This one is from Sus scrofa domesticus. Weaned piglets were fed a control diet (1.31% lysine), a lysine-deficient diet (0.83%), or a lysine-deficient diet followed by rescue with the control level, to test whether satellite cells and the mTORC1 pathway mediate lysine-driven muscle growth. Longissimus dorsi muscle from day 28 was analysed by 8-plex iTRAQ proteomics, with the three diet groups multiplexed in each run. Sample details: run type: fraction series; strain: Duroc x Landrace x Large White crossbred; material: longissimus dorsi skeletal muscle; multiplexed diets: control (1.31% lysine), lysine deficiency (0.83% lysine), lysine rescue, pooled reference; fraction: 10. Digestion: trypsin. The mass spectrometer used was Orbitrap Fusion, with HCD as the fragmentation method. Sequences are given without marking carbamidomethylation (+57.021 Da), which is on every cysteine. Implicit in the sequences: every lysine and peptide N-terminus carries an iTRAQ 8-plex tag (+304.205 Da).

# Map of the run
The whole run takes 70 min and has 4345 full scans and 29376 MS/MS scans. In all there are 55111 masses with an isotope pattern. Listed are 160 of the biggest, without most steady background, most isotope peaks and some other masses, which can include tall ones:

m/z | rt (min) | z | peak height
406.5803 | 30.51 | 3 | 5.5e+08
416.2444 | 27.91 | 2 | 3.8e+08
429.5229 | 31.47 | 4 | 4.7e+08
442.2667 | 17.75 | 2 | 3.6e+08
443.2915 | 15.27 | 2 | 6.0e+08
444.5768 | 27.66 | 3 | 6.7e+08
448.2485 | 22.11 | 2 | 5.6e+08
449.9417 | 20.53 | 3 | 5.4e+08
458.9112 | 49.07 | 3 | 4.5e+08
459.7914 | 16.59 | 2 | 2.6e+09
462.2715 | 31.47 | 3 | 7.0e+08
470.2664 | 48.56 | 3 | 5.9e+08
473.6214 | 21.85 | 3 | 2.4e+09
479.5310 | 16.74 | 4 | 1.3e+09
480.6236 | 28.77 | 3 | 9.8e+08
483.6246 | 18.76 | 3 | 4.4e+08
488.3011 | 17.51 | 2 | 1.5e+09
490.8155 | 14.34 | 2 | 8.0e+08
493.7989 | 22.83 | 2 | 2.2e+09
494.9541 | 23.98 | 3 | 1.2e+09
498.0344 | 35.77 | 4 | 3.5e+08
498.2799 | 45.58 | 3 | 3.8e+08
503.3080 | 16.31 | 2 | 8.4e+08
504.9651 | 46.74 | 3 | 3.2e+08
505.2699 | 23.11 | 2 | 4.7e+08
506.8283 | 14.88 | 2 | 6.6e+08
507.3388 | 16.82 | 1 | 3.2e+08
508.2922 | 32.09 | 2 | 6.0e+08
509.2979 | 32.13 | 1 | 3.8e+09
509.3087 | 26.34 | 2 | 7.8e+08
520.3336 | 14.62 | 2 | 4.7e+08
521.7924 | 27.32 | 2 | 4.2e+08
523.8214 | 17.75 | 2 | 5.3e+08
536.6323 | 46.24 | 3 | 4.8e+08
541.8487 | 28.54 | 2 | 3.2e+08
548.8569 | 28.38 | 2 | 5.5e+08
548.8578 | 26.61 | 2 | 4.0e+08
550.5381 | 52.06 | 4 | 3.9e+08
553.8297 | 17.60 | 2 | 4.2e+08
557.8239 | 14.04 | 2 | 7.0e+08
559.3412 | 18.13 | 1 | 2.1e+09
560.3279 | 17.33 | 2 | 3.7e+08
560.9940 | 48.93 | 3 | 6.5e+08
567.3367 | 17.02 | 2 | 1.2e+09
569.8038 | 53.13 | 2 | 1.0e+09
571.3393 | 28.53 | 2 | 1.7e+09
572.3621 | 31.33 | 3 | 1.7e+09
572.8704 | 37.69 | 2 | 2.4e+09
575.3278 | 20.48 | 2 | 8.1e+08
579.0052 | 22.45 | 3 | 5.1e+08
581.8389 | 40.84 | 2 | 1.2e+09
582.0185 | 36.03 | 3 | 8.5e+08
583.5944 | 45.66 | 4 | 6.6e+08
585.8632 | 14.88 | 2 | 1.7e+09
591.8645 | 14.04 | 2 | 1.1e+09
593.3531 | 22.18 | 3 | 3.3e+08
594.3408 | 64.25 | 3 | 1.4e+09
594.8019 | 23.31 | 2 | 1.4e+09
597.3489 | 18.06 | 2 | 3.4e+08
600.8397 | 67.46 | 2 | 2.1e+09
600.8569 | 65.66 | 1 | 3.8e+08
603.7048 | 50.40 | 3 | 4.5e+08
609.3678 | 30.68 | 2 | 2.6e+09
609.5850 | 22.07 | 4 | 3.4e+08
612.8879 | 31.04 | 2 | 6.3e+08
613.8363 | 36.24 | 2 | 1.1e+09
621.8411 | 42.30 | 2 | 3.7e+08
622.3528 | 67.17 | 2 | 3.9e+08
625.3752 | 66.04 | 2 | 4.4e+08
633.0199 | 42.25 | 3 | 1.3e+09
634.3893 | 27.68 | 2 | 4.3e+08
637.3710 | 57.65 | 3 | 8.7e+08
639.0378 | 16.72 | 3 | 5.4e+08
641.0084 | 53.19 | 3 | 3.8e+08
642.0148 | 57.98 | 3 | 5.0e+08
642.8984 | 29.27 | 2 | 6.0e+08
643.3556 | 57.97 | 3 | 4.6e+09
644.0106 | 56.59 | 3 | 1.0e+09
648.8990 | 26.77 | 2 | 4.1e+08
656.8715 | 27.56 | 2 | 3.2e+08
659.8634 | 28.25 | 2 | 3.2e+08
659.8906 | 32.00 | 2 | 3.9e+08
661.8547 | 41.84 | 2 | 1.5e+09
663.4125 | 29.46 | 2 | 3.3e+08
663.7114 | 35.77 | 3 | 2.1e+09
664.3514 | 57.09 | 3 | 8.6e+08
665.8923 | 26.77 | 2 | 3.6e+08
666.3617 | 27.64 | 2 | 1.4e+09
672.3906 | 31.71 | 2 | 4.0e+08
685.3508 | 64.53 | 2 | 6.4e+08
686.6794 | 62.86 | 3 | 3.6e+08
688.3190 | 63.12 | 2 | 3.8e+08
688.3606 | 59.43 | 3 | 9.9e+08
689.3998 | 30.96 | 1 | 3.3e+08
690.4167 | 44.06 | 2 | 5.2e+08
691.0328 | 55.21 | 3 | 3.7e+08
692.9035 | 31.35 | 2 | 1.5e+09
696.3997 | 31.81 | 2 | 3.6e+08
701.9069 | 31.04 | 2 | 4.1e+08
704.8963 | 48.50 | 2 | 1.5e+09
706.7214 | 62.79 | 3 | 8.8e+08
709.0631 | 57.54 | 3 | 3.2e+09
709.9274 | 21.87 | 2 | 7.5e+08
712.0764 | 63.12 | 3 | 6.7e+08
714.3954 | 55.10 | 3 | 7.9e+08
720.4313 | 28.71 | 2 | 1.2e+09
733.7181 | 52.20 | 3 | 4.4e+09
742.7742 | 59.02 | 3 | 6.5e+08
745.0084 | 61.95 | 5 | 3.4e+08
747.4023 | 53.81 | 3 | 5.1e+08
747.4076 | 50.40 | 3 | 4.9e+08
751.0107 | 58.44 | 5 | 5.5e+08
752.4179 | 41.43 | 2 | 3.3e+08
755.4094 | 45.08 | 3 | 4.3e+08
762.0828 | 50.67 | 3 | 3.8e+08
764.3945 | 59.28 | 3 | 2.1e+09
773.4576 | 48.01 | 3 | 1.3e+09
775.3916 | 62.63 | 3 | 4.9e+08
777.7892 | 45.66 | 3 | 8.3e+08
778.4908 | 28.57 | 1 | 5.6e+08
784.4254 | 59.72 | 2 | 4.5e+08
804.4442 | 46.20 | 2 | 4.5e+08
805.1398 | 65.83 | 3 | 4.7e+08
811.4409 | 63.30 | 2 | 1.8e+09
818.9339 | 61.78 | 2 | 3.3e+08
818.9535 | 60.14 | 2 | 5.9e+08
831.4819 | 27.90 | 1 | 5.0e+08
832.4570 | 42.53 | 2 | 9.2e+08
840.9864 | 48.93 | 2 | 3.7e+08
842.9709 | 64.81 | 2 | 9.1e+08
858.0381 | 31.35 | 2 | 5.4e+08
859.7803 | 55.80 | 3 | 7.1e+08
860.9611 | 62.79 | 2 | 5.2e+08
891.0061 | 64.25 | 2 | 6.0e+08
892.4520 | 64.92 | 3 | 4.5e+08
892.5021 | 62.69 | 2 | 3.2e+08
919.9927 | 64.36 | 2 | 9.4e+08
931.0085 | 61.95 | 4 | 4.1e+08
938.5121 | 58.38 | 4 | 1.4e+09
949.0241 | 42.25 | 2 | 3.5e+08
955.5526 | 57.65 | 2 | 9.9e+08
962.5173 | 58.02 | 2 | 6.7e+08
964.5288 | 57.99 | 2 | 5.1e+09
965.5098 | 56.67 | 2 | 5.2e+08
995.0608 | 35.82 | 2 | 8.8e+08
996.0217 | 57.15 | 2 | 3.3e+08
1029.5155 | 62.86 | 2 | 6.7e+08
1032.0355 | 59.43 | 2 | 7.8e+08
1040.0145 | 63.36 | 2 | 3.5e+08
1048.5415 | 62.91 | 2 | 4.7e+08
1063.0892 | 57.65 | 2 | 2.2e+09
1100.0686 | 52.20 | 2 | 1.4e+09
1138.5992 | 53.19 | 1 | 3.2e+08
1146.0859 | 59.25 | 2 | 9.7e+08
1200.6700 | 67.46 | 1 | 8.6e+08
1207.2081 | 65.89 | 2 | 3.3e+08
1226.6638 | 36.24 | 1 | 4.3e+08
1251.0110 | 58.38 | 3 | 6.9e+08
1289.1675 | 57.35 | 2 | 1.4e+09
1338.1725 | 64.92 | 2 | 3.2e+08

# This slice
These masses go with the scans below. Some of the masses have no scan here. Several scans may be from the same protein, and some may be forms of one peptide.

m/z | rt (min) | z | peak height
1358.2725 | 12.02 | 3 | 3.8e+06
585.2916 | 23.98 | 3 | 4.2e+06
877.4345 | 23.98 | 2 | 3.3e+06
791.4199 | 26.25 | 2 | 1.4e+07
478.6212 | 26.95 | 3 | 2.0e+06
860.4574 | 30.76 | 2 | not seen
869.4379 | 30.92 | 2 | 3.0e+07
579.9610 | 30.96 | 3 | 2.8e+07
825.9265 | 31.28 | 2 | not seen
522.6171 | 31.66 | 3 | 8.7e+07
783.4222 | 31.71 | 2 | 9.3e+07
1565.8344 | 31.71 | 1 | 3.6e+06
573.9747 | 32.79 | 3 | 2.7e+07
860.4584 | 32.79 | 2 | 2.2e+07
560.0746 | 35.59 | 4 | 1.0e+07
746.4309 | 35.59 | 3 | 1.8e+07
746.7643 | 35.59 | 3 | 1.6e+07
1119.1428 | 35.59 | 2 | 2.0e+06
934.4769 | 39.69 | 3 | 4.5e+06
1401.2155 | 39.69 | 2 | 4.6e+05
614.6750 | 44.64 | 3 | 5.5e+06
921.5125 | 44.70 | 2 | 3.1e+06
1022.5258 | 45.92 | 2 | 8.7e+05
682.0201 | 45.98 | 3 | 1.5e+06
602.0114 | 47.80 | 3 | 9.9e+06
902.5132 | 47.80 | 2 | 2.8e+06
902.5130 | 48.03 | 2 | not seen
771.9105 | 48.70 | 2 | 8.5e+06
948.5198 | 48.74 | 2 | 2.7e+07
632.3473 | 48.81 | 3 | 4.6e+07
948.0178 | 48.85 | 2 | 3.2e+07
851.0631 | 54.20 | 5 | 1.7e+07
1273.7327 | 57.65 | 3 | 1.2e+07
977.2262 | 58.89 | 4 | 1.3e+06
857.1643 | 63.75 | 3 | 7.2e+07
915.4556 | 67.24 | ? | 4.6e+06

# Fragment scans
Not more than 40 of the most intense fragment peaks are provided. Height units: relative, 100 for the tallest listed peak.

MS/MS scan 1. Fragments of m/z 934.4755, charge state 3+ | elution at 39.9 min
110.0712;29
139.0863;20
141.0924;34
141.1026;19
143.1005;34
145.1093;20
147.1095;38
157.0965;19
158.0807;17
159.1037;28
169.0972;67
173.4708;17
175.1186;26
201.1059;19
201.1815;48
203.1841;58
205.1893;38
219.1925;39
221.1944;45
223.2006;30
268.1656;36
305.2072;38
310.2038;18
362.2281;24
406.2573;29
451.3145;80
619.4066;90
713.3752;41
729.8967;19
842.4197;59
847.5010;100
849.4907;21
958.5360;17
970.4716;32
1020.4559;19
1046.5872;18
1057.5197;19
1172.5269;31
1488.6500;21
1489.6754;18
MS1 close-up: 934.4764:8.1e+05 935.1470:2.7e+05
Sequence: TSGYEQSDTSQPAVAQPMPAK (prob. 99%)
Source protein: Nebulin isoform 3 (A0A481BBQ7)
Assigned peaks:
y1 451.3145
y3 619.4066
y3^2 310.2038
y5 847.5010
y7 1046.5872
b1 406.2573
b4 713.3752
b5 842.4197
b6 970.4716
b7 1057.5197
b8 1172.5269
b11 1488.6500
y6-17 958.5360
PA-28 internal 141.1026
PA internal 169.0972
PAV internal 268.1656

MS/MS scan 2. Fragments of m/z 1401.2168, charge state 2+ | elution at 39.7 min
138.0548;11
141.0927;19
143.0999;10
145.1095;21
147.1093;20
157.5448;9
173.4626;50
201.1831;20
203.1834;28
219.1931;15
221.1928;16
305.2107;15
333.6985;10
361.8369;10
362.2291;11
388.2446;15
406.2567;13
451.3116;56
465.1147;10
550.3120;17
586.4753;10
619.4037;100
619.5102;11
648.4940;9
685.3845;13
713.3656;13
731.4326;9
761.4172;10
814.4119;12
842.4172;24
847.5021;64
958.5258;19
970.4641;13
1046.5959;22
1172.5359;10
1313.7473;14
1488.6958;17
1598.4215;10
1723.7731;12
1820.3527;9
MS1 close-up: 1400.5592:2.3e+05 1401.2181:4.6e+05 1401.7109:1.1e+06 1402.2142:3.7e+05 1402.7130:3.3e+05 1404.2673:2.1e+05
The same neutral mass as scan 1, at another charge and at about the same time. Recurring here: scan 1's b4, b5, b6, b8, y1, y3, y5 and y7.
Sequence: TSGYEQSDTSQPAVAQPMPAK (prob. 99%)
Source protein: Nebulin isoform 3 (A0A481BBQ7)
Assigned peaks:
y1 451.3116
y3 619.4037
y5 847.5021
y7 1046.5959
y10 1313.7473
b1 406.2567
b3 550.3120
b4 713.3656
b5 842.4172
b6 970.4641
b8 1172.5359
b11 1488.6958
y6-17 958.5258
whole tag 305.2107

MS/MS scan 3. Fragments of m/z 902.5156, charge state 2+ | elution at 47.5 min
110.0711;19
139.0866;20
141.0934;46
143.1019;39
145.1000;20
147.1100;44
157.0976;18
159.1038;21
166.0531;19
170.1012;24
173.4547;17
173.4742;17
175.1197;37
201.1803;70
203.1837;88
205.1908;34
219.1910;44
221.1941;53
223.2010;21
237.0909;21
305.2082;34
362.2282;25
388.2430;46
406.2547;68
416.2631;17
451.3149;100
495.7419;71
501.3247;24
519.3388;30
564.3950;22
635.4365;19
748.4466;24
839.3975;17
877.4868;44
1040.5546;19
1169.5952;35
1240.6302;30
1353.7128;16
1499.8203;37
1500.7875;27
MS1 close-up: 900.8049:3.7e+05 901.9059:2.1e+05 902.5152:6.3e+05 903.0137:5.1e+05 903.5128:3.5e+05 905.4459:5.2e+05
Sequence: TITQEYEAIK (prob. 99%)
Source protein: Nebulin isoform 3 (A0A481BBQ7)
Assigned peaks:
y1 451.3149
y2 564.3950
y3 635.4365
b1 406.2547
b2 519.3388
b4 748.4466
b5 877.4868
b6 1040.5546
b7 1169.5952
b8 1240.6302
b9 1353.7128
b2-18 501.3247
whole tag 305.2082

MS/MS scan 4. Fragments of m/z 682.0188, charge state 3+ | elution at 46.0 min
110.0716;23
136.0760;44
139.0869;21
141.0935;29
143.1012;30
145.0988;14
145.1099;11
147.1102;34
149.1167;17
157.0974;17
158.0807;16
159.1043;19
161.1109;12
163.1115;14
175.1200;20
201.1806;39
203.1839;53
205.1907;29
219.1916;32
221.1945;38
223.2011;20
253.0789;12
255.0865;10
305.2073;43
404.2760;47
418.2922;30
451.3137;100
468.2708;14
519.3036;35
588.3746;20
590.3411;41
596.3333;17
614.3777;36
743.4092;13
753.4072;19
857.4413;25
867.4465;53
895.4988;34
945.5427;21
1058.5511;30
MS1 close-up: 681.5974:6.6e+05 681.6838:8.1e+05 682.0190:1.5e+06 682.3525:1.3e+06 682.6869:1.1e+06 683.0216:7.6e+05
Sequence: VN[Deamidated]AYNISESM[Oxidation]YK (prob. 99%)
Source protein: Nebulin isoform 3 (A0A481BBQ7)
Assigned peaks:
y1 451.3137
y2 614.3777
b1 404.2760
b2 519.3036
b3 590.3411
b4 753.4072
b5 867.4465
Y immonium 136.0760

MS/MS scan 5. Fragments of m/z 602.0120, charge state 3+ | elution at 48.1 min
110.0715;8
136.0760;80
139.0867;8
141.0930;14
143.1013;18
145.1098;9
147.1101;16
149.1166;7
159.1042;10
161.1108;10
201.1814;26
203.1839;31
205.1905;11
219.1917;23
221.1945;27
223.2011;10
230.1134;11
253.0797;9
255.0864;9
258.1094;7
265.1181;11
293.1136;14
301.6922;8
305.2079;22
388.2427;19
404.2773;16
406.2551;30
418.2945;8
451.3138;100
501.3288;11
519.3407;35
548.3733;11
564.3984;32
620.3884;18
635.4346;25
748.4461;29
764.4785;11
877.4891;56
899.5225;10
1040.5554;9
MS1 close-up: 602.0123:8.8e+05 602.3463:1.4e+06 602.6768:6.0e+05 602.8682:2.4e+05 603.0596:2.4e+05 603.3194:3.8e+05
Same neutral mass as scan 3, at another charge. Shared peaks include that scan's b1, b2, b4, b5, b6, y1, y2 and y3.
Sequence: TITQEYEAIK (prob. 99%)
Source protein: Nebulin isoform 3 (A0A481BBQ7)
Assigned peaks:
y1 451.3138
y2 564.3984
y3 635.4346
y4 764.4785
b1 406.2551
b2 519.3407
b3 620.3884
b4 748.4461
b5 877.4891
b6 1040.5554
b2-18 501.3288
TQ internal 230.1134
EY-28 internal 265.1181
EY internal 293.1136
Y immonium 136.0760
whole tag 305.2079

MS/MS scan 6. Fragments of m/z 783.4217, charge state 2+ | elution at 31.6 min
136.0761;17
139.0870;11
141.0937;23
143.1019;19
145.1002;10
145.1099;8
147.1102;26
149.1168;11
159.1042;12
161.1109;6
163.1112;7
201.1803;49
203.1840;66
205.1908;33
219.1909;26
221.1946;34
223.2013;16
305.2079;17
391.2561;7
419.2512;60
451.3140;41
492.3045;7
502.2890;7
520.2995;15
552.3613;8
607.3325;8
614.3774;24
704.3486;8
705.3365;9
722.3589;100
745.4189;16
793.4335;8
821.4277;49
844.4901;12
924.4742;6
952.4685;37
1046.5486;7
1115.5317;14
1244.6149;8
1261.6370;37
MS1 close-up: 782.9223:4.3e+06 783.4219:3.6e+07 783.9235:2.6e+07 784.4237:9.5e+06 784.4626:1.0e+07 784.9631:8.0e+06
Sequence: NTSDVMYK (prob. 99%)
Source protein: Nebulin isoform 3 (A0A481BBQ7)
Assigned peaks:
y1 451.3140
y2 614.3774
y3 745.4189
y4 844.4901
y6 1046.5486
b1 419.2512
b2 520.2995
b3 607.3325
b4 722.3589
b5 821.4277
b6 952.4685
b7 1115.5317
b2-18 502.2890
b4-18 704.3486
b4-17 705.3365
a1 391.2561
a2 492.3045
a5 793.4335
a6 924.4742
Y immonium 136.0761

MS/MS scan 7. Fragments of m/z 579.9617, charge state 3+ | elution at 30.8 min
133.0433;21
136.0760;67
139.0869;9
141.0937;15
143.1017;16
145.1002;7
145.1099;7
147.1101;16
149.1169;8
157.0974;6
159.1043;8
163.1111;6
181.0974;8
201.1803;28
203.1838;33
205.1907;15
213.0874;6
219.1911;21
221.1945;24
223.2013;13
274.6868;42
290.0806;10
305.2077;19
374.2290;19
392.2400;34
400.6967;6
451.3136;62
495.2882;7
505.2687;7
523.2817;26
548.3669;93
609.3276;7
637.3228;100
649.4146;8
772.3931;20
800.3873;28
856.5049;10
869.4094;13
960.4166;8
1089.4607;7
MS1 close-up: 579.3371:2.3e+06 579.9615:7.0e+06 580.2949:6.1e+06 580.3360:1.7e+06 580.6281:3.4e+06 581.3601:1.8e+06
Sequence: SMNYCETPK (prob. 99%)
Source protein: Nebulin isoform 3 (A0A481BBQ7)
Assigned peaks:
y1 451.3136
y2 548.3669
y2^2 274.6868
y3 649.4146
b1 392.2400
b2 523.2817
b3 637.3228
b4 800.3873
b5 960.4166
b6 1089.4607
b2-18 505.2687
a2 495.2882
a3 609.3276
a4 772.3931
CE internal 290.0806
C(cam) immonium 133.0433
Y immonium 136.0760
whole tag 305.2077

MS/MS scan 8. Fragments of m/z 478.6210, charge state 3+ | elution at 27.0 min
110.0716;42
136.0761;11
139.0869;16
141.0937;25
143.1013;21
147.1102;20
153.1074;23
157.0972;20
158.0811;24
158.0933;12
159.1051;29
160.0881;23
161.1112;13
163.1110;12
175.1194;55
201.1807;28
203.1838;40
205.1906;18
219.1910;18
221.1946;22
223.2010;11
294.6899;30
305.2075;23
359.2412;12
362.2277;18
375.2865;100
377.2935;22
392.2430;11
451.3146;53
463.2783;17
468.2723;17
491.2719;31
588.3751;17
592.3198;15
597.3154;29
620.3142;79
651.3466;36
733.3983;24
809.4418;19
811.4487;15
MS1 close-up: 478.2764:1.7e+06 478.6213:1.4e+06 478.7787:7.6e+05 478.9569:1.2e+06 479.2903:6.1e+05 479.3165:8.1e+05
Sequence: GEEIIHK (prob. 99%)
Source protein: Nebulin isoform 3 (A0A481BBQ7)
Assigned peaks:
y1 451.3146
y2 588.3751
y2^2 294.6899
b1 362.2277
b2 491.2719
b3 620.3142
b4 733.3983
a2 463.2783
a3 592.3198
H immonium 110.0716
whole tag 305.2075

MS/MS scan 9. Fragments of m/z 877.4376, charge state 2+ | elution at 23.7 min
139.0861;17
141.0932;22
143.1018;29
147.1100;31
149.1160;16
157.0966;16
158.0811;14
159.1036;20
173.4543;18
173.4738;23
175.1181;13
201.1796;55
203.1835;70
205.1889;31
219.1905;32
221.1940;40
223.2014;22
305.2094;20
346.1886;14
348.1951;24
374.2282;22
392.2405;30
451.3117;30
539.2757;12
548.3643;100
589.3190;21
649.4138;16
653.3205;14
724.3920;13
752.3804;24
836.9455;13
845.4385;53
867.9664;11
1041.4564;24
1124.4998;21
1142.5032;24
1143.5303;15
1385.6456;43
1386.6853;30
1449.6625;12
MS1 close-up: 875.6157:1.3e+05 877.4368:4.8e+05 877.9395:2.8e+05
Against scan 7, the neutral mass is about 16.00 Da heavier. The peaks in common include that scan's b1, y1, y2 and y3. Shifted by that mass: scan 7's b2 to 539.2757, b3 to 653.3205.
Sequence: SM[Oxidation]NYCETPK (prob. 99%)
Source protein: Nebulin isoform 3 (A0A481BBQ7)
Assigned peaks:
y1 451.3117
y2 548.3643
y3 649.4138
b1 392.2405
b2 539.2757
b3 653.3205
b3-64 589.3190
b4-64 752.3804
b6-64 1041.4564
b7-64 1142.5032
whole tag 305.2094

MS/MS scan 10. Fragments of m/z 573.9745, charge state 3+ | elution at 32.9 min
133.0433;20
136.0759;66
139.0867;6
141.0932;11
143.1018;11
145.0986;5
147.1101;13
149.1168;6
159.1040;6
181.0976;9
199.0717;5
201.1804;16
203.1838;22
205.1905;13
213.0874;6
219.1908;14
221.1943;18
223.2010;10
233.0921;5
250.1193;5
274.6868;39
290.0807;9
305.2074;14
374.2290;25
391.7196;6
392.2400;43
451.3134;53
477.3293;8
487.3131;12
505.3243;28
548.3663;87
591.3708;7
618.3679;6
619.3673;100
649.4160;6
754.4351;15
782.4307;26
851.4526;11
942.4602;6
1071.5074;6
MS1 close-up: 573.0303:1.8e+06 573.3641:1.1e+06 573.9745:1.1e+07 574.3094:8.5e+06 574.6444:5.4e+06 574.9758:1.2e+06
Sequence: SINYCETPK (prob. 99%)
Source protein: Nebulin isoform 3 (A0A481BBQ7)
Assigned peaks:
y1 451.3134
y2 548.3663
y2^2 274.6868
y3 649.4160
b1 392.2400
b2 505.3243
b3 619.3673
b4 782.4307
b5 942.4602
b6 1071.5074
b2-18 487.3131
a2 477.3293
a3 591.3708
a4 754.4351
CE internal 290.0807
C(cam) immonium 133.0433
Y immonium 136.0759

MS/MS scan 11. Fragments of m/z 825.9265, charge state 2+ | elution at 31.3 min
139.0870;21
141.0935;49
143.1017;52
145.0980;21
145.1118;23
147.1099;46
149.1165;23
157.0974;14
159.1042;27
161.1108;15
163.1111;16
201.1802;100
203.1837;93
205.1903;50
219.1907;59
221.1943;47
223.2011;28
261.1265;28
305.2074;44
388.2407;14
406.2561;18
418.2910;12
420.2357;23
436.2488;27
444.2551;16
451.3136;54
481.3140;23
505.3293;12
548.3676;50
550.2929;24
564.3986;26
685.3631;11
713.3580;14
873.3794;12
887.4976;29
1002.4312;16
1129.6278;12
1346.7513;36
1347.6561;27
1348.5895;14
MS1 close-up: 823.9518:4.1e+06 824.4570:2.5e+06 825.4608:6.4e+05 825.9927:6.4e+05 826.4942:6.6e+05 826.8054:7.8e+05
Relative to scan 7, the neutral mass is about 87.02 Da lighter. Recurring here: scan 7's y1 and y2. Shifted by that mass: that scan's b2 to 436.2488 (b1 here), b3 to 550.2929 (b2 here), b4 to 713.3580 (b3 here), b5 to 873.3794 (b4 here), b6 to 1002.4312 (b5 here).
Sequence: MNYCETPK (prob. 99%)
Source protein: Nebulin isoform 3 (A0A481BBQ7)
Assigned peaks:
y1 451.3136
y2 548.3676
b1 436.2488
b2 550.2929
b3 713.3580
b4 873.3794
b5 1002.4312
a3 685.3631

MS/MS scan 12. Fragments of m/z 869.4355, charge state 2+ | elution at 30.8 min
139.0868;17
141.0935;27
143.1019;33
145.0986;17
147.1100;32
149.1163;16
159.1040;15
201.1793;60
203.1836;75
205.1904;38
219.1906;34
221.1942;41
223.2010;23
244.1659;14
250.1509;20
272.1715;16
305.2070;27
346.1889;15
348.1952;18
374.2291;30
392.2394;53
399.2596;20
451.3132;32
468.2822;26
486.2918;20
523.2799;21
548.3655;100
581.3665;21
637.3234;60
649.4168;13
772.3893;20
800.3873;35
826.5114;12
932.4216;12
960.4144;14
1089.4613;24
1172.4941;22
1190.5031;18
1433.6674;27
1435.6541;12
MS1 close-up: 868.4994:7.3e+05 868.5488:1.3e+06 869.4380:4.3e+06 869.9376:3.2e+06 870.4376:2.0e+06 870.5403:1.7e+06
Same neutral mass as scan 7, in a different charge state and at about the same time. Shared peaks include scan 7's b2, b3, b4, b5, b6, y1, y2 and y3.
Sequence: SMNYCETPK (prob. 99%)
Source protein: Nebulin isoform 3 (A0A481BBQ7)
Assigned peaks:
y1 451.3132
y2 548.3655
y3 649.4168
b1 392.2394
b2 523.2799
b3 637.3234
b4 800.3873
b5 960.4144
b6 1089.4613
b7 1190.5031
b7-18 1172.4941
a4 772.3893
a5 932.4216

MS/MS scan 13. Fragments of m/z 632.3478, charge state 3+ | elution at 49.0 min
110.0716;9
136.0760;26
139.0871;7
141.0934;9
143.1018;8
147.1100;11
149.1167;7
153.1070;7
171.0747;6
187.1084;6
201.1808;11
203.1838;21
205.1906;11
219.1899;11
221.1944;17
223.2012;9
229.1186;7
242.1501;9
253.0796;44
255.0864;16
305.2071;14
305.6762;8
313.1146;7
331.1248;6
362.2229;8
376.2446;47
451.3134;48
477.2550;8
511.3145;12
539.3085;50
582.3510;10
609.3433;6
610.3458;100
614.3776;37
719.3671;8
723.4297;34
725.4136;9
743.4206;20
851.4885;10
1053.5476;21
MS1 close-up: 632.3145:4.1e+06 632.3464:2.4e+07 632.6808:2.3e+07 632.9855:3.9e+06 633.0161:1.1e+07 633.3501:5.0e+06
Sequence: AYALQSDVEYK (prob. 99%)
Source protein: Nebulin isoform 3 (A0A481BBQ7)
Assigned peaks:
y1 451.3134
y2 614.3776
y3 743.4206
b1 376.2446
b2 539.3085
b3 610.3458
b4 723.4297
b5 851.4885
b7 1053.5476
y3-18 725.4136
a2 511.3145
a3 582.3510
VE internal 229.1186
LQ internal 242.1501
QSD-18 internal 313.1146
QSD internal 331.1248
Y immonium 136.0760

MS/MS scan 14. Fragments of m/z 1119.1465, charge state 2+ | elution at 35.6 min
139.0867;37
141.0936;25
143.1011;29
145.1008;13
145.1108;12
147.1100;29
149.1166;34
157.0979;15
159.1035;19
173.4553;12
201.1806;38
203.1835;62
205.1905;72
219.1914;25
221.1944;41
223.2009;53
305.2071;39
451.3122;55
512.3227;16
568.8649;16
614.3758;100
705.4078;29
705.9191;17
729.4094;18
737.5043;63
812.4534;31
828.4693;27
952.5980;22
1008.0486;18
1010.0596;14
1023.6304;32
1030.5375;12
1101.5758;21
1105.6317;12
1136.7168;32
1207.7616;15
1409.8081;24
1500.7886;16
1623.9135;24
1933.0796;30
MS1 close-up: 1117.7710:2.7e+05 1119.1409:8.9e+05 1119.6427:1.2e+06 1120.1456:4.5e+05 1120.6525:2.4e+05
Sequence: KSQAIASDVDYK (prob. 99%)
Source protein: Nebulin isoform 3 (A0A481BBQ7)
Assigned peaks:
y1 451.3122
y2 614.3758
y3 729.4094
y4 828.4693
y6 1030.5375
y7 1101.5758
y11 1500.7886
b1 737.5043
b3 952.5980
b4 1023.6304
b5 1136.7168
b6 1207.7616
b8 1409.8081
b8^2 705.4078
b10 1623.9135
b10^2 812.4534

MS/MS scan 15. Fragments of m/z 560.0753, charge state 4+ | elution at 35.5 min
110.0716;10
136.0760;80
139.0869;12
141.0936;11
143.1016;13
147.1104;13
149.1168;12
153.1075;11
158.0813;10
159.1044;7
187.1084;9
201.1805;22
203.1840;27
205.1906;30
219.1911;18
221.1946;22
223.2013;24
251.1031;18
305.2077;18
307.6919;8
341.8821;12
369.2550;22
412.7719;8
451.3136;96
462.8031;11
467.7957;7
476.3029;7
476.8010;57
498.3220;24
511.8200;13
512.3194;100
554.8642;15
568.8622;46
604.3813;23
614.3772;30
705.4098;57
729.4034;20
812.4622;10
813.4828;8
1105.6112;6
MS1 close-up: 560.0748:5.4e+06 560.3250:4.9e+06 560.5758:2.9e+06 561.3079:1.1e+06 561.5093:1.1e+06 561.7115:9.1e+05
The same neutral mass as scan 14, in a different charge state and at about the same time. Shared peaks include scan 14's b8^2, b10^2, y1, y2 and y3.
Sequence: KSQAIASDVDYK (prob. 99%)
Source protein: Nebulin isoform 3 (A0A481BBQ7)
Assigned peaks:
y1 451.3136
y2 614.3772
y2^2 307.6919
y3 729.4034
b1^2 369.2550
b2^2 412.7719
b3^2 476.8010
b4^2 512.3194
b5^2 568.8622
b6^2 604.3813
b8^2 705.4098
b10^2 812.4622
b3-18^2 467.7957
Y immonium 136.0760
whole tag 305.2077

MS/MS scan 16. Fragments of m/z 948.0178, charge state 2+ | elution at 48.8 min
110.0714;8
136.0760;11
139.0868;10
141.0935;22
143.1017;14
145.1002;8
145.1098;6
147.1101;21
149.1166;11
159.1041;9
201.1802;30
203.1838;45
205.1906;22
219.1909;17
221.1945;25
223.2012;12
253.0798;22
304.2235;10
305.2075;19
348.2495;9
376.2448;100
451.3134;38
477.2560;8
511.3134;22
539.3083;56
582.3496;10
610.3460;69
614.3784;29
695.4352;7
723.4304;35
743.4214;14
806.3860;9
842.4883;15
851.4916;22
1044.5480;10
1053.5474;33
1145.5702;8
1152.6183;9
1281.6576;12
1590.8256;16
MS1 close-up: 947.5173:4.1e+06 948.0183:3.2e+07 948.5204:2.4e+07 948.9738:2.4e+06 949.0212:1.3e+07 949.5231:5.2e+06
The same neutral mass as scan 13, in a different charge state and at about the same time. Shared peaks include scan 13's b2, b3, b4, b5, b7, y1, y2 and y3.
Sequence: AYALQSDVEYK (prob. 99%)
Source protein: Nebulin isoform 3 (A0A481BBQ7)
Assigned peaks:
y1 451.3134
y2 614.3784
y3 743.4214
y4 842.4883
y6 1044.5480
b1 376.2448
b2 539.3083
b3 610.3460
b4 723.4304
b5 851.4916
b7 1053.5474
b8 1152.6183
b9 1281.6576
a1 348.2495
a2 511.3134
a3 582.3496
a4 695.4352
Y immonium 136.0760

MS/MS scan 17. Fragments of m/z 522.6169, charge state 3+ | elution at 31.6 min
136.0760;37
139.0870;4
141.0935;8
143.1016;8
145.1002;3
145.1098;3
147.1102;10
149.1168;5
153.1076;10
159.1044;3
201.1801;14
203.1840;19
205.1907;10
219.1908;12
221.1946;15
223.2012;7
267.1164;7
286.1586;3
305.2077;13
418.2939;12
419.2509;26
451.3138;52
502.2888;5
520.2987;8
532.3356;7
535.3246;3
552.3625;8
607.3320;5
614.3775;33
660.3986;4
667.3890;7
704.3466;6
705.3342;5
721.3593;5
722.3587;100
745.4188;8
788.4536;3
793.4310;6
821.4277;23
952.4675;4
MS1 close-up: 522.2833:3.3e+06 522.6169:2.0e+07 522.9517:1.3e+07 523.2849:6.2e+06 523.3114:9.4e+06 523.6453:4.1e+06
Same neutral mass as scan 6, in a different charge state and at about the same time. Recurring here: scan 6's b2, b3, b4, b5, b6, y1, y2 and y3.
Sequence: NTSDVMYK (prob. 99%)
Source protein: Nebulin isoform 3 (A0A481BBQ7)
Assigned peaks:
y1 451.3138
y2 614.3775
y3 745.4188
b1 419.2509
b2 520.2987
b3 607.3320
b4 722.3587
b5 821.4277
b6 952.4675
b2-18 502.2888
b4-18 704.3466
b4-17 705.3342
a5 793.4310
Y immonium 136.0760

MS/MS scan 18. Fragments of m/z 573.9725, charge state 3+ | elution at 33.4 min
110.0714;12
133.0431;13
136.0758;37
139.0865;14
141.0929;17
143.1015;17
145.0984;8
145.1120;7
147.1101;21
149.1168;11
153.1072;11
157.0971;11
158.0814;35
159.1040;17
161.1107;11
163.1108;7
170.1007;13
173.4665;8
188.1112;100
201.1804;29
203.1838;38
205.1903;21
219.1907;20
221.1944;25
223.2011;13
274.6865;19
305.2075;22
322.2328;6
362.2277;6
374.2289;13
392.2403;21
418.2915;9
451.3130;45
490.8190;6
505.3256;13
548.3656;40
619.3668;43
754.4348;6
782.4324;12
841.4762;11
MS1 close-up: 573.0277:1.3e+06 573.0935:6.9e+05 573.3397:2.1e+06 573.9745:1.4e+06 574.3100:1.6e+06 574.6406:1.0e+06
Same precursor as scan 10 and at about the same time. Recurring here: scan 10's b1, b2, b3, b4, y1, y2 and y2^2.
Sequence: SINYCETPK (prob. 99%)
Source protein: Nebulin isoform 3 (A0A481BBQ7)
Assigned peaks:
y1 451.3130
y2 548.3656
y2^2 274.6865
b1 392.2403
b2 505.3256
b3 619.3668
b4 782.4324
a4 754.4348
C(cam) immonium 133.0431
Y immonium 136.0758
whole tag 305.2075

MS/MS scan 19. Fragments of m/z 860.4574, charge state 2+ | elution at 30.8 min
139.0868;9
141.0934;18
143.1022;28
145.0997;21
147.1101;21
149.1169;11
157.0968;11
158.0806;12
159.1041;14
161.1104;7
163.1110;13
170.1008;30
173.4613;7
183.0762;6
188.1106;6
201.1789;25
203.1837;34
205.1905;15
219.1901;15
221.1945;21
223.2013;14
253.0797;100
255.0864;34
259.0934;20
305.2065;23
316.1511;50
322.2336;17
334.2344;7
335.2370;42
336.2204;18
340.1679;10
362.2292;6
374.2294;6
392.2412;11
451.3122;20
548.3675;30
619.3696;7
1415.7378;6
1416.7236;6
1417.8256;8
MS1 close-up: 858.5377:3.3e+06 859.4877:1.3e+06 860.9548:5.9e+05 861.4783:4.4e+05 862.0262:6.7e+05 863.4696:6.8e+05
The same neutral mass as scan 10, at another charge, but 2 min earlier. Shared peaks include that scan's b1, b3, y1 and y2.
Sequence: SINYCETPK (prob. 90%)
Source protein: Nebulin isoform 3 (A0A481BBQ7)
Assigned peaks:
y1 451.3122
y2 548.3675
b1 392.2412
b3 619.3696

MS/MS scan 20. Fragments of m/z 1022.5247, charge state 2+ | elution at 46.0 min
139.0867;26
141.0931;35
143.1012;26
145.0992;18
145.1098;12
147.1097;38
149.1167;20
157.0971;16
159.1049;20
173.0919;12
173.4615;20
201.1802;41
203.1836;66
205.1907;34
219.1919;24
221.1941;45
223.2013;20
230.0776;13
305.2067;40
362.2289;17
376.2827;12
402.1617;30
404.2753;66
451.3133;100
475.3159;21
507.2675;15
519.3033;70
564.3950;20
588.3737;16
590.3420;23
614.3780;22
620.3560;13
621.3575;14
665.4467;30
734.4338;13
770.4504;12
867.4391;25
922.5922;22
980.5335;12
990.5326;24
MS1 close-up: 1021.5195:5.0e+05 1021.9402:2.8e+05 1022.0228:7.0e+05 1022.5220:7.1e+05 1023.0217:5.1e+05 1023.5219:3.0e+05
Same neutral mass as scan 4, in a different charge state and at about the same time. Recurring here: scan 4's b1, b2, b3, b5, y1 and y2.
Sequence: VN[Deamidated]AYNISESM[Oxidation]YK (prob. 99%)
Source protein: Nebulin isoform 3 (A0A481BBQ7)
Assigned peaks:
y1 451.3133
y2 614.3780
b1 404.2753
b2 519.3033
b3 590.3420
b5 867.4391
b6 980.5335
a1 376.2827

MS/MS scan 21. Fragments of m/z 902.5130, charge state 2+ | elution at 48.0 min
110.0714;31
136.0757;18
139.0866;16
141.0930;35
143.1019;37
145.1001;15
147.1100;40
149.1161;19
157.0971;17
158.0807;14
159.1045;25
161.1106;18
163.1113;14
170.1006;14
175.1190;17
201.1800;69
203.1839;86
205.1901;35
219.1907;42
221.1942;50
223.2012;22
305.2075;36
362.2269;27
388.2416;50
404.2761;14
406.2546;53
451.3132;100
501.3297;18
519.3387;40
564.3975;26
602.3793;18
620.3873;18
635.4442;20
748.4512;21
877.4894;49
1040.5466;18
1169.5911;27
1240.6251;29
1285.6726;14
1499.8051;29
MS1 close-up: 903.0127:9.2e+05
The same neutral mass as scan 5, in a different charge state and at about the same time. Recurring here: that scan's b1, b2, b3, b4, b5, b6, y1 and y2.
Sequence: TITQEYEAIK (prob. 99%)
Source protein: Nebulin isoform 3 (A0A481BBQ7)
Assigned peaks:
y1 451.3132
y2 564.3975
y8 1285.6726
b1 406.2546
b2 519.3387
b3 620.3873
b4 748.4512
b5 877.4894
b6 1040.5466
b7 1169.5911
b8 1240.6251
b2-18 501.3297
b3-18 602.3793
Y immonium 136.0757
whole tag 305.2075

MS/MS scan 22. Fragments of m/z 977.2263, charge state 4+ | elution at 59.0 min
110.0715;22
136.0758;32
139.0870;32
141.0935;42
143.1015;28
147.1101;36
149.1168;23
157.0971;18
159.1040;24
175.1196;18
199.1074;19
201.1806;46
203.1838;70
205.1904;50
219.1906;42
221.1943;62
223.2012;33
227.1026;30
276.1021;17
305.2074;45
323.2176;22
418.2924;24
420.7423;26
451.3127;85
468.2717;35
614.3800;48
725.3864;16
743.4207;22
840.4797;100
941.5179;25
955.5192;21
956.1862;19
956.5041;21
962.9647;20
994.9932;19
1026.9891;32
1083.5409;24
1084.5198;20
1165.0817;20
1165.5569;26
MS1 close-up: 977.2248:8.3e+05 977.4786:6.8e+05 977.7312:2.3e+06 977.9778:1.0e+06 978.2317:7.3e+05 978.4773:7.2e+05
Sequence: YQEDFENM[Oxidation]KDQIYFMQTETPEYK (prob. 99%)
Source protein: Nebulin isoform 3 (A0A481BBQ7)
Assigned peaks:
y1 451.3127
y2 614.3800
y3 743.4207
y4 840.4797
y4^2 420.7423
y5 941.5179
b1 468.2717
b3 725.3864
b10^2 962.9647
b11^2 1026.9891
b12^2 1083.5409
b13^2 1165.0817
Y immonium 136.0758

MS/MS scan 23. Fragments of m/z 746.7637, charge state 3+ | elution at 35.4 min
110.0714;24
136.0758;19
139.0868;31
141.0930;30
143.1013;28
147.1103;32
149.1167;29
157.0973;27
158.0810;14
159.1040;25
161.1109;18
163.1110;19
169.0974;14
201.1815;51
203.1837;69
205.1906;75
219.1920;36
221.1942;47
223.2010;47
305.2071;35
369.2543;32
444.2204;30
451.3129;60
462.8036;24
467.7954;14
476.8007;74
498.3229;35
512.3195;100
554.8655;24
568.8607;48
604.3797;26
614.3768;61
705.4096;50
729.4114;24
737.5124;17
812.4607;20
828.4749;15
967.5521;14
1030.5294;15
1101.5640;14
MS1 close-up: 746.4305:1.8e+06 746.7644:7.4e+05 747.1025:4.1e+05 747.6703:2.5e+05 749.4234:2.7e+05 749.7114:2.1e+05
Sequence: KSQAIASDVDYK at M+1 (prob. 99%)
Source protein: Nebulin isoform 3 (A0A481BBQ7)
Assigned peaks:
y1 451.3129
y2 614.3768
y3 729.4114
y4 828.4749
y6 1030.5294
y7 1101.5640
b1 737.5124
b1^2 369.2543
b3^2 476.8007
b4^2 512.3195
b5^2 568.8607
b6^2 604.3797
b8^2 705.4096
b10^2 812.4607
b3-18^2 467.7954
Y immonium 136.0758

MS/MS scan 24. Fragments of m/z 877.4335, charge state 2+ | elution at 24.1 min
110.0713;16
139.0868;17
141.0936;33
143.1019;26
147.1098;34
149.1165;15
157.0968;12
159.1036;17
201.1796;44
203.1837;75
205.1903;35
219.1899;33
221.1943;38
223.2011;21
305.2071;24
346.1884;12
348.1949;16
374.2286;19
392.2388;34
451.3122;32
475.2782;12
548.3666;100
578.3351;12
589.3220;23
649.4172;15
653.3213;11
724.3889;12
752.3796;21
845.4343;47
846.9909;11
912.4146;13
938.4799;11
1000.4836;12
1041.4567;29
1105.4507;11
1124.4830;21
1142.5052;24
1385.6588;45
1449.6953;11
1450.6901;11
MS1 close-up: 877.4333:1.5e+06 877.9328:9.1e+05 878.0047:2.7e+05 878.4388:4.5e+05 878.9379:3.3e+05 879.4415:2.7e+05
Same precursor as scan 9 and at about the same time. Recurring here: scan 9's b1, b3, y1, y2 and y3.
Sequence: SM[Oxidation]NYCETPK (prob. 99%)
Source protein: Nebulin isoform 3 (A0A481BBQ7)
Assigned peaks:
y1 451.3122
y2 548.3666
y3 649.4172
y5 938.4799
b1 392.2388
b3 653.3213
b6 1105.4507
b2-64 475.2782
b3-64 589.3220
b4-64 752.3796
b5-64 912.4146
b6-64 1041.4567
b7-64 1142.5052
parent-64^2 845.4343

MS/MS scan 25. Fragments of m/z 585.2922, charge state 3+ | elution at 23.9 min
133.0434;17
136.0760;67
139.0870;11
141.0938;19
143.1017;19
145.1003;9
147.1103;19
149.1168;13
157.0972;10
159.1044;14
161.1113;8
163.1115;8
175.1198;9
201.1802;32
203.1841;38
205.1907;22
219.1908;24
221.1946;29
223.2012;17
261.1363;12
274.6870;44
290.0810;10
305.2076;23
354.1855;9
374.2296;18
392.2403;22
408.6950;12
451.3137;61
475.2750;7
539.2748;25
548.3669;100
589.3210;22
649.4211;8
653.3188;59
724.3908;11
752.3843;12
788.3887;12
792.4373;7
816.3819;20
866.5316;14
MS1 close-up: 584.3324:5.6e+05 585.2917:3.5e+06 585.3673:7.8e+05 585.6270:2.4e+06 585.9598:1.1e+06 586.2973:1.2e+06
The same neutral mass as scan 24, at another charge and at about the same time. The peaks in common include that scan's b1, b3, y1, y2 and y3.
Sequence: SM[Oxidation]NYCETPK (prob. 99%)
Source protein: Nebulin isoform 3 (A0A481BBQ7)
Assigned peaks:
y1 451.3137
y2 548.3669
y2^2 274.6870
y3 649.4211
b1 392.2403
b2 539.2748
b3 653.3188
b4 816.3819
b2-64 475.2750
b3-64 589.3210
b4-64 752.3843
a4 788.3887
CE internal 290.0810
C(cam) immonium 133.0434
Y immonium 136.0760
whole tag 305.2076

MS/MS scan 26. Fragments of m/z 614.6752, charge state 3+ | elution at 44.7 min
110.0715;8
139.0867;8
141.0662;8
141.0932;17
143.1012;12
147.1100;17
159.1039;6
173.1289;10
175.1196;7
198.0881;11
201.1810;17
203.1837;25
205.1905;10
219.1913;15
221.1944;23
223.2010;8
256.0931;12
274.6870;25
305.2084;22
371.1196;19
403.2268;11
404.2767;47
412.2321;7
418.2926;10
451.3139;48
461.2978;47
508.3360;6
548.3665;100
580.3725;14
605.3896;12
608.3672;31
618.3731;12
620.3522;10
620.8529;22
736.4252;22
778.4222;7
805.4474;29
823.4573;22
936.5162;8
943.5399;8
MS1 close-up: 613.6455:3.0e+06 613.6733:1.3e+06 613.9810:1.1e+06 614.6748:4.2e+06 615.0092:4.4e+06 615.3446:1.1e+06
Sequence: VGFQSLQDDPK (prob. 99%)
Source protein: Nebulin isoform 3 (A0A481BBQ7)
Assigned peaks:
y1 451.3139
y2 548.3665
y2^2 274.6870
y4 778.4222
b1 404.2767
b2 461.2978
b3 608.3672
b4 736.4252
b5 823.4573
b5-18 805.4474
a3 580.3725
whole tag 305.2084

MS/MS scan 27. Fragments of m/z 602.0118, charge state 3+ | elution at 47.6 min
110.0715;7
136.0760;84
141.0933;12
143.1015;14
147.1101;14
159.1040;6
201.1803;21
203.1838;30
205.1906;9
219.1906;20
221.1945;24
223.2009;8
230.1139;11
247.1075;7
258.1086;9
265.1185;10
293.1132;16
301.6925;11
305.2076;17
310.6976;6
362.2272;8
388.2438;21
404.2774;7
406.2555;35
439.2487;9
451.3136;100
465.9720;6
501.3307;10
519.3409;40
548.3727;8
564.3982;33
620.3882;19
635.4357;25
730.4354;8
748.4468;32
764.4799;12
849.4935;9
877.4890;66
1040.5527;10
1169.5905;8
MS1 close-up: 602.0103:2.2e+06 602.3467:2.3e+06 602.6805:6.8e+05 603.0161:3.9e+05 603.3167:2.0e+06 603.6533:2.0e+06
The same precursor as scan 5 and at about the same time. Recurring here: that scan's b3, b4, b5, b6, y1, y2, y3 and y4.
Sequence: TITQEYEAIK (prob. 99%)
Source protein: Nebulin isoform 3 (A0A481BBQ7)
Assigned peaks:
y1 451.3136
y2 564.3982
y3 635.4357
y4 764.4799
b1 406.2555
b2 519.3409
b3 620.3882
b4 748.4468
b5 877.4890
b6 1040.5527
b7 1169.5905
b2-18 501.3307
b4-18 730.4354
a5 849.4935
TQ internal 230.1139
QE internal 258.1086
EY-28 internal 265.1185
EY internal 293.1132
Y immonium 136.0760

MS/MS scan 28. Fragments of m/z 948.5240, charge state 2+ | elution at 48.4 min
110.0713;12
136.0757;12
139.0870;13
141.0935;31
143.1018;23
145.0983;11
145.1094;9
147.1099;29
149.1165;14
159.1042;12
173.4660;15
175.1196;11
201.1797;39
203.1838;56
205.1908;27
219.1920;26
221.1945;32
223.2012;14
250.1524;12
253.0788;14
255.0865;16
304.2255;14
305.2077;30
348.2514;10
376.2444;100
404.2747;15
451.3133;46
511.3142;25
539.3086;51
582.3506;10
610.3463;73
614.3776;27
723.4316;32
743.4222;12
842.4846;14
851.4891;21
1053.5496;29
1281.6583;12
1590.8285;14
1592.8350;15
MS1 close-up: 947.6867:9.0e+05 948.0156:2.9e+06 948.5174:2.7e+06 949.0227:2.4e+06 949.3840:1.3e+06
Sequence: AYALQSDVEYK at M+1 (prob. 99%)
Source protein: Nebulin isoform 3 (A0A481BBQ7)
Assigned peaks:
y1 451.3133
y2 614.3776
y3 743.4222
y4 842.4846
b1 376.2444
b2 539.3086
b3 610.3463
b4 723.4316
b5 851.4891
b7 1053.5496
b9 1281.6583
a1 348.2514
a2 511.3142
a3 582.3506
Y immonium 136.0757

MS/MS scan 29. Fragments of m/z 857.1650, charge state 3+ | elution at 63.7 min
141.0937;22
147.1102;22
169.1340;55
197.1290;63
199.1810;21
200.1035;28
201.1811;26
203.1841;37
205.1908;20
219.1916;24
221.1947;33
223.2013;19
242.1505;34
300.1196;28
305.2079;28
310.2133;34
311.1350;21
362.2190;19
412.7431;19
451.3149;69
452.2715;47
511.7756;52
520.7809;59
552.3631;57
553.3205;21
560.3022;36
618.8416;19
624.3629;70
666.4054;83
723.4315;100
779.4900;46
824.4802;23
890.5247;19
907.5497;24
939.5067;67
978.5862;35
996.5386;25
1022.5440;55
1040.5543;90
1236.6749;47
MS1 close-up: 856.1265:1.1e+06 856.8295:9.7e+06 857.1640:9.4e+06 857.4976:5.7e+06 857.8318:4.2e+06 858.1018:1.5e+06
Sequence: FTAVTDTPVLLQAQLNTK at M+1 (prob. 98%)
Source protein: Nebulin isoform 3 (A0A481BBQ7)
Assigned peaks:
y1 451.3149
y2 552.3631
y3 666.4054
y4 779.4900
y5 907.5497
y6 978.5862
b3 624.3629
b4 723.4315
b5 824.4802
b6 939.5067
b7 1040.5543
b9 1236.6749
y5-17 890.5247
b7-18 1022.5440
PV-28 internal 169.1340
PV internal 197.1290
QA internal 200.1035
LQ internal 242.1505
PVL internal 310.2133

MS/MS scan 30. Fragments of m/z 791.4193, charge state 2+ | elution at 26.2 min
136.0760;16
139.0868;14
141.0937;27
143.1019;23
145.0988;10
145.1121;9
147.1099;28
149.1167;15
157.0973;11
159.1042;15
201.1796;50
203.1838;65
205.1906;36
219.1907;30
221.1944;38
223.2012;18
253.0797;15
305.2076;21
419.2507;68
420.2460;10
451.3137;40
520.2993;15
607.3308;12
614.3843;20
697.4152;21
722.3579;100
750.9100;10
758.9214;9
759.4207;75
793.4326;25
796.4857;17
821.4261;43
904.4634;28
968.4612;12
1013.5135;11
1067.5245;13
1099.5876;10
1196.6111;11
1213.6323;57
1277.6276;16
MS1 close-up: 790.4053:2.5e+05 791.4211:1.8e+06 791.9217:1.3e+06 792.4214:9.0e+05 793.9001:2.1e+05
Compared with scan 17, the neutral mass is about 16.00 Da heavier. The peaks in common include that scan's b1, b2, b3, b4, b5 and y1. Shifted by that mass: scan 17's b6 to 968.4612.
Sequence: NTSDVM[Oxidation]YK (prob. 99%)
Source protein: Nebulin isoform 3 (A0A481BBQ7)
Assigned peaks:
y1 451.3137
b1 419.2507
b2 520.2993
b3 607.3308
b4 722.3579
b5 821.4261
b6 968.4612
y3-64 697.4152
y4-64 796.4857
y7-64 1099.5876
b6-64 904.4634
b7-64 1067.5245
a5 793.4326
parent-64^2 759.4207
Y immonium 136.0760

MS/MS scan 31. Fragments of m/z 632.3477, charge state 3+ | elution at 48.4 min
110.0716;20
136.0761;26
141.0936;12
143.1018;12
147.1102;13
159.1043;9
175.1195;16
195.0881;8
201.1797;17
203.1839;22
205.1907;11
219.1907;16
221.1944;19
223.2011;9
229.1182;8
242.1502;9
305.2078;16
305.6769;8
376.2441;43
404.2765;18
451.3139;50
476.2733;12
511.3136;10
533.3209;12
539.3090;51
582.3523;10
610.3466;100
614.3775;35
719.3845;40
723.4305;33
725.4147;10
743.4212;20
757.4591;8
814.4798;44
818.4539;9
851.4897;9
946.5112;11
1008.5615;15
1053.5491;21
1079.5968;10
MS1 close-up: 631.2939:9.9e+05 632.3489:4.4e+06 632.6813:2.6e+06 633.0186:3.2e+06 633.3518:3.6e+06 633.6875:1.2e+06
Same neutral mass as scan 16, at another charge and at about the same time. Shared peaks include that scan's b2, b3, b4, b5, b7, y1, y2 and y3.
Sequence: AYALQSDVEYK (prob. 99%)
Source protein: Nebulin isoform 3 (A0A481BBQ7)
Assigned peaks:
y1 451.3139
y2 614.3775
y3 743.4212
b1 376.2441
b2 539.3090
b3 610.3466
b4 723.4305
b5 851.4897
b7 1053.5491
y3-18 725.4147
a2 511.3136
a3 582.3523
VE internal 229.1182
LQ internal 242.1502
Y immonium 136.0761

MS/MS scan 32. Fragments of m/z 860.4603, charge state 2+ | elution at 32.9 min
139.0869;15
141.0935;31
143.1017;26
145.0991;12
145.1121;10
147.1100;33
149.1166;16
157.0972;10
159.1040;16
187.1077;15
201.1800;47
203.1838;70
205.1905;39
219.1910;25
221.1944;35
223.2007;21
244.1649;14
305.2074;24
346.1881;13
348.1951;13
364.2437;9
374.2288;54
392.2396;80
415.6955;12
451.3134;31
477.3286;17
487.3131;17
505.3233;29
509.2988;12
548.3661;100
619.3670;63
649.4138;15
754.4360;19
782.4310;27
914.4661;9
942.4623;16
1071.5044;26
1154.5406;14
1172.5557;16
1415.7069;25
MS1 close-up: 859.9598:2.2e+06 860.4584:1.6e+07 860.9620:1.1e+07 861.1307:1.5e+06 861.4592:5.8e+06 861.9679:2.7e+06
Same neutral mass as scan 10, in a different charge state and at about the same time. The peaks in common include scan 10's b2, b3, b4, b5, b6, y1, y2 and y3.
Sequence: SINYCETPK (prob. 99%)
Source protein: Nebulin isoform 3 (A0A481BBQ7)
Assigned peaks:
y1 451.3134
y2 548.3661
y3 649.4138
b1 392.2396
b2 505.3233
b3 619.3670
b4 782.4310
b5 942.4623
b6 1071.5044
b7 1172.5557
b2-18 487.3131
b7-18 1154.5406
a1 364.2437
a2 477.3286
a4 754.4360
a5 914.4661

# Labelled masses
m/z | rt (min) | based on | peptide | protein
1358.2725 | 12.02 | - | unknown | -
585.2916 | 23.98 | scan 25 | SM[Oxidation]NYCETPK | Nebulin isoform 3 (A0A481BBQ7)
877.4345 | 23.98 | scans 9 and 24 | SM[Oxidation]NYCETPK | Nebulin isoform 3 (A0A481BBQ7)
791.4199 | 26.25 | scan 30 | NTSDVM[Oxidation]YK | Nebulin isoform 3 (A0A481BBQ7)
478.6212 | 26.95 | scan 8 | GEEIIHK | Nebulin isoform 3 (A0A481BBQ7)
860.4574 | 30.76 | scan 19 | SINYCETPK | Nebulin isoform 3 (A0A481BBQ7)
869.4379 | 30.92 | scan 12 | SMNYCETPK | Nebulin isoform 3 (A0A481BBQ7)
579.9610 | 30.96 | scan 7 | SMNYCETPK | Nebulin isoform 3 (A0A481BBQ7)
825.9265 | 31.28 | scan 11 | MNYCETPK | Nebulin isoform 3 (A0A481BBQ7)
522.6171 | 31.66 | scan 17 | NTSDVMYK | Nebulin isoform 3 (A0A481BBQ7)
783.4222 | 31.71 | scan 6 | NTSDVMYK | Nebulin isoform 3 (A0A481BBQ7)
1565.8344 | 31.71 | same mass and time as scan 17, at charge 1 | NTSDVMYK | Nebulin isoform 3 (A0A481BBQ7)
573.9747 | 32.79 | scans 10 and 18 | SINYCETPK | Nebulin isoform 3 (A0A481BBQ7)
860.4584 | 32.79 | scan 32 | SINYCETPK | Nebulin isoform 3 (A0A481BBQ7)
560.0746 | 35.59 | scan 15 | KSQAIASDVDYK | Nebulin isoform 3 (A0A481BBQ7)
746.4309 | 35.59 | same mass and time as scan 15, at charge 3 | KSQAIASDVDYK | Nebulin isoform 3 (A0A481BBQ7)
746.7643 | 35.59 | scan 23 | KSQAIASDVDYK at M+1 | Nebulin isoform 3 (A0A481BBQ7)
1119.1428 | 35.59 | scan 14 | KSQAIASDVDYK | Nebulin isoform 3 (A0A481BBQ7)
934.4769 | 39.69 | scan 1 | TSGYEQSDTSQPAVAQPMPAK | Nebulin isoform 3 (A0A481BBQ7)
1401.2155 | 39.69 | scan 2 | TSGYEQSDTSQPAVAQPMPAK | Nebulin isoform 3 (A0A481BBQ7)
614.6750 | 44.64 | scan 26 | VGFQSLQDDPK | Nebulin isoform 3 (A0A481BBQ7)
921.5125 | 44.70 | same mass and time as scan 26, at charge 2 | VGFQSLQDDPK | Nebulin isoform 3 (A0A481BBQ7)
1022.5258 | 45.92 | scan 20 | VN[Deamidated]AYNISESM[Oxidation]YK | Nebulin isoform 3 (A0A481BBQ7)
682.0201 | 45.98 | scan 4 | VN[Deamidated]AYNISESM[Oxidation]YK | Nebulin isoform 3 (A0A481BBQ7)
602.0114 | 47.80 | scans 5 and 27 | TITQEYEAIK | Nebulin isoform 3 (A0A481BBQ7)
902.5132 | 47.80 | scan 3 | TITQEYEAIK | Nebulin isoform 3 (A0A481BBQ7)
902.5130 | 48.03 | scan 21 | TITQEYEAIK | Nebulin isoform 3 (A0A481BBQ7)
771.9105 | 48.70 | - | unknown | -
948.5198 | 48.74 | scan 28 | AYALQSDVEYK at M+1 | Nebulin isoform 3 (A0A481BBQ7)
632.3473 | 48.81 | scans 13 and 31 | AYALQSDVEYK | Nebulin isoform 3 (A0A481BBQ7)
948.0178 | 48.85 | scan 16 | AYALQSDVEYK | Nebulin isoform 3 (A0A481BBQ7)
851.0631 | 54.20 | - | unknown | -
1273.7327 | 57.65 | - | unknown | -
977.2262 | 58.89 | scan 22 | YQEDFENM[Oxidation]KDQIYFMQTETPEYK | Nebulin isoform 3 (A0A481BBQ7)
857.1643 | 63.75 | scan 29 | FTAVTDTPVLLQAQLNTK at M+1 | Nebulin isoform 3 (A0A481BBQ7)
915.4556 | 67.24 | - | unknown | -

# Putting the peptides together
- Scans 1, 2, 3, 4, 5, 6, 7, 8, 9, 10, 11, 12, 13, 14, 15, 16, 17, 18, 19, 20, 21, 22, 23, 24, 25, 26, 27, 28, 29, 30, 31 and 32: 13 peptides of Nebulin isoform 3 (A0A481BBQ7). These scans cover residues 39-59, 307-329, 393-401, 469-478, 586-593, 641-649, 744-761, 878-889, 910-920, 992-998, 1013-1024 and 1071-1081 of its 6704 residues.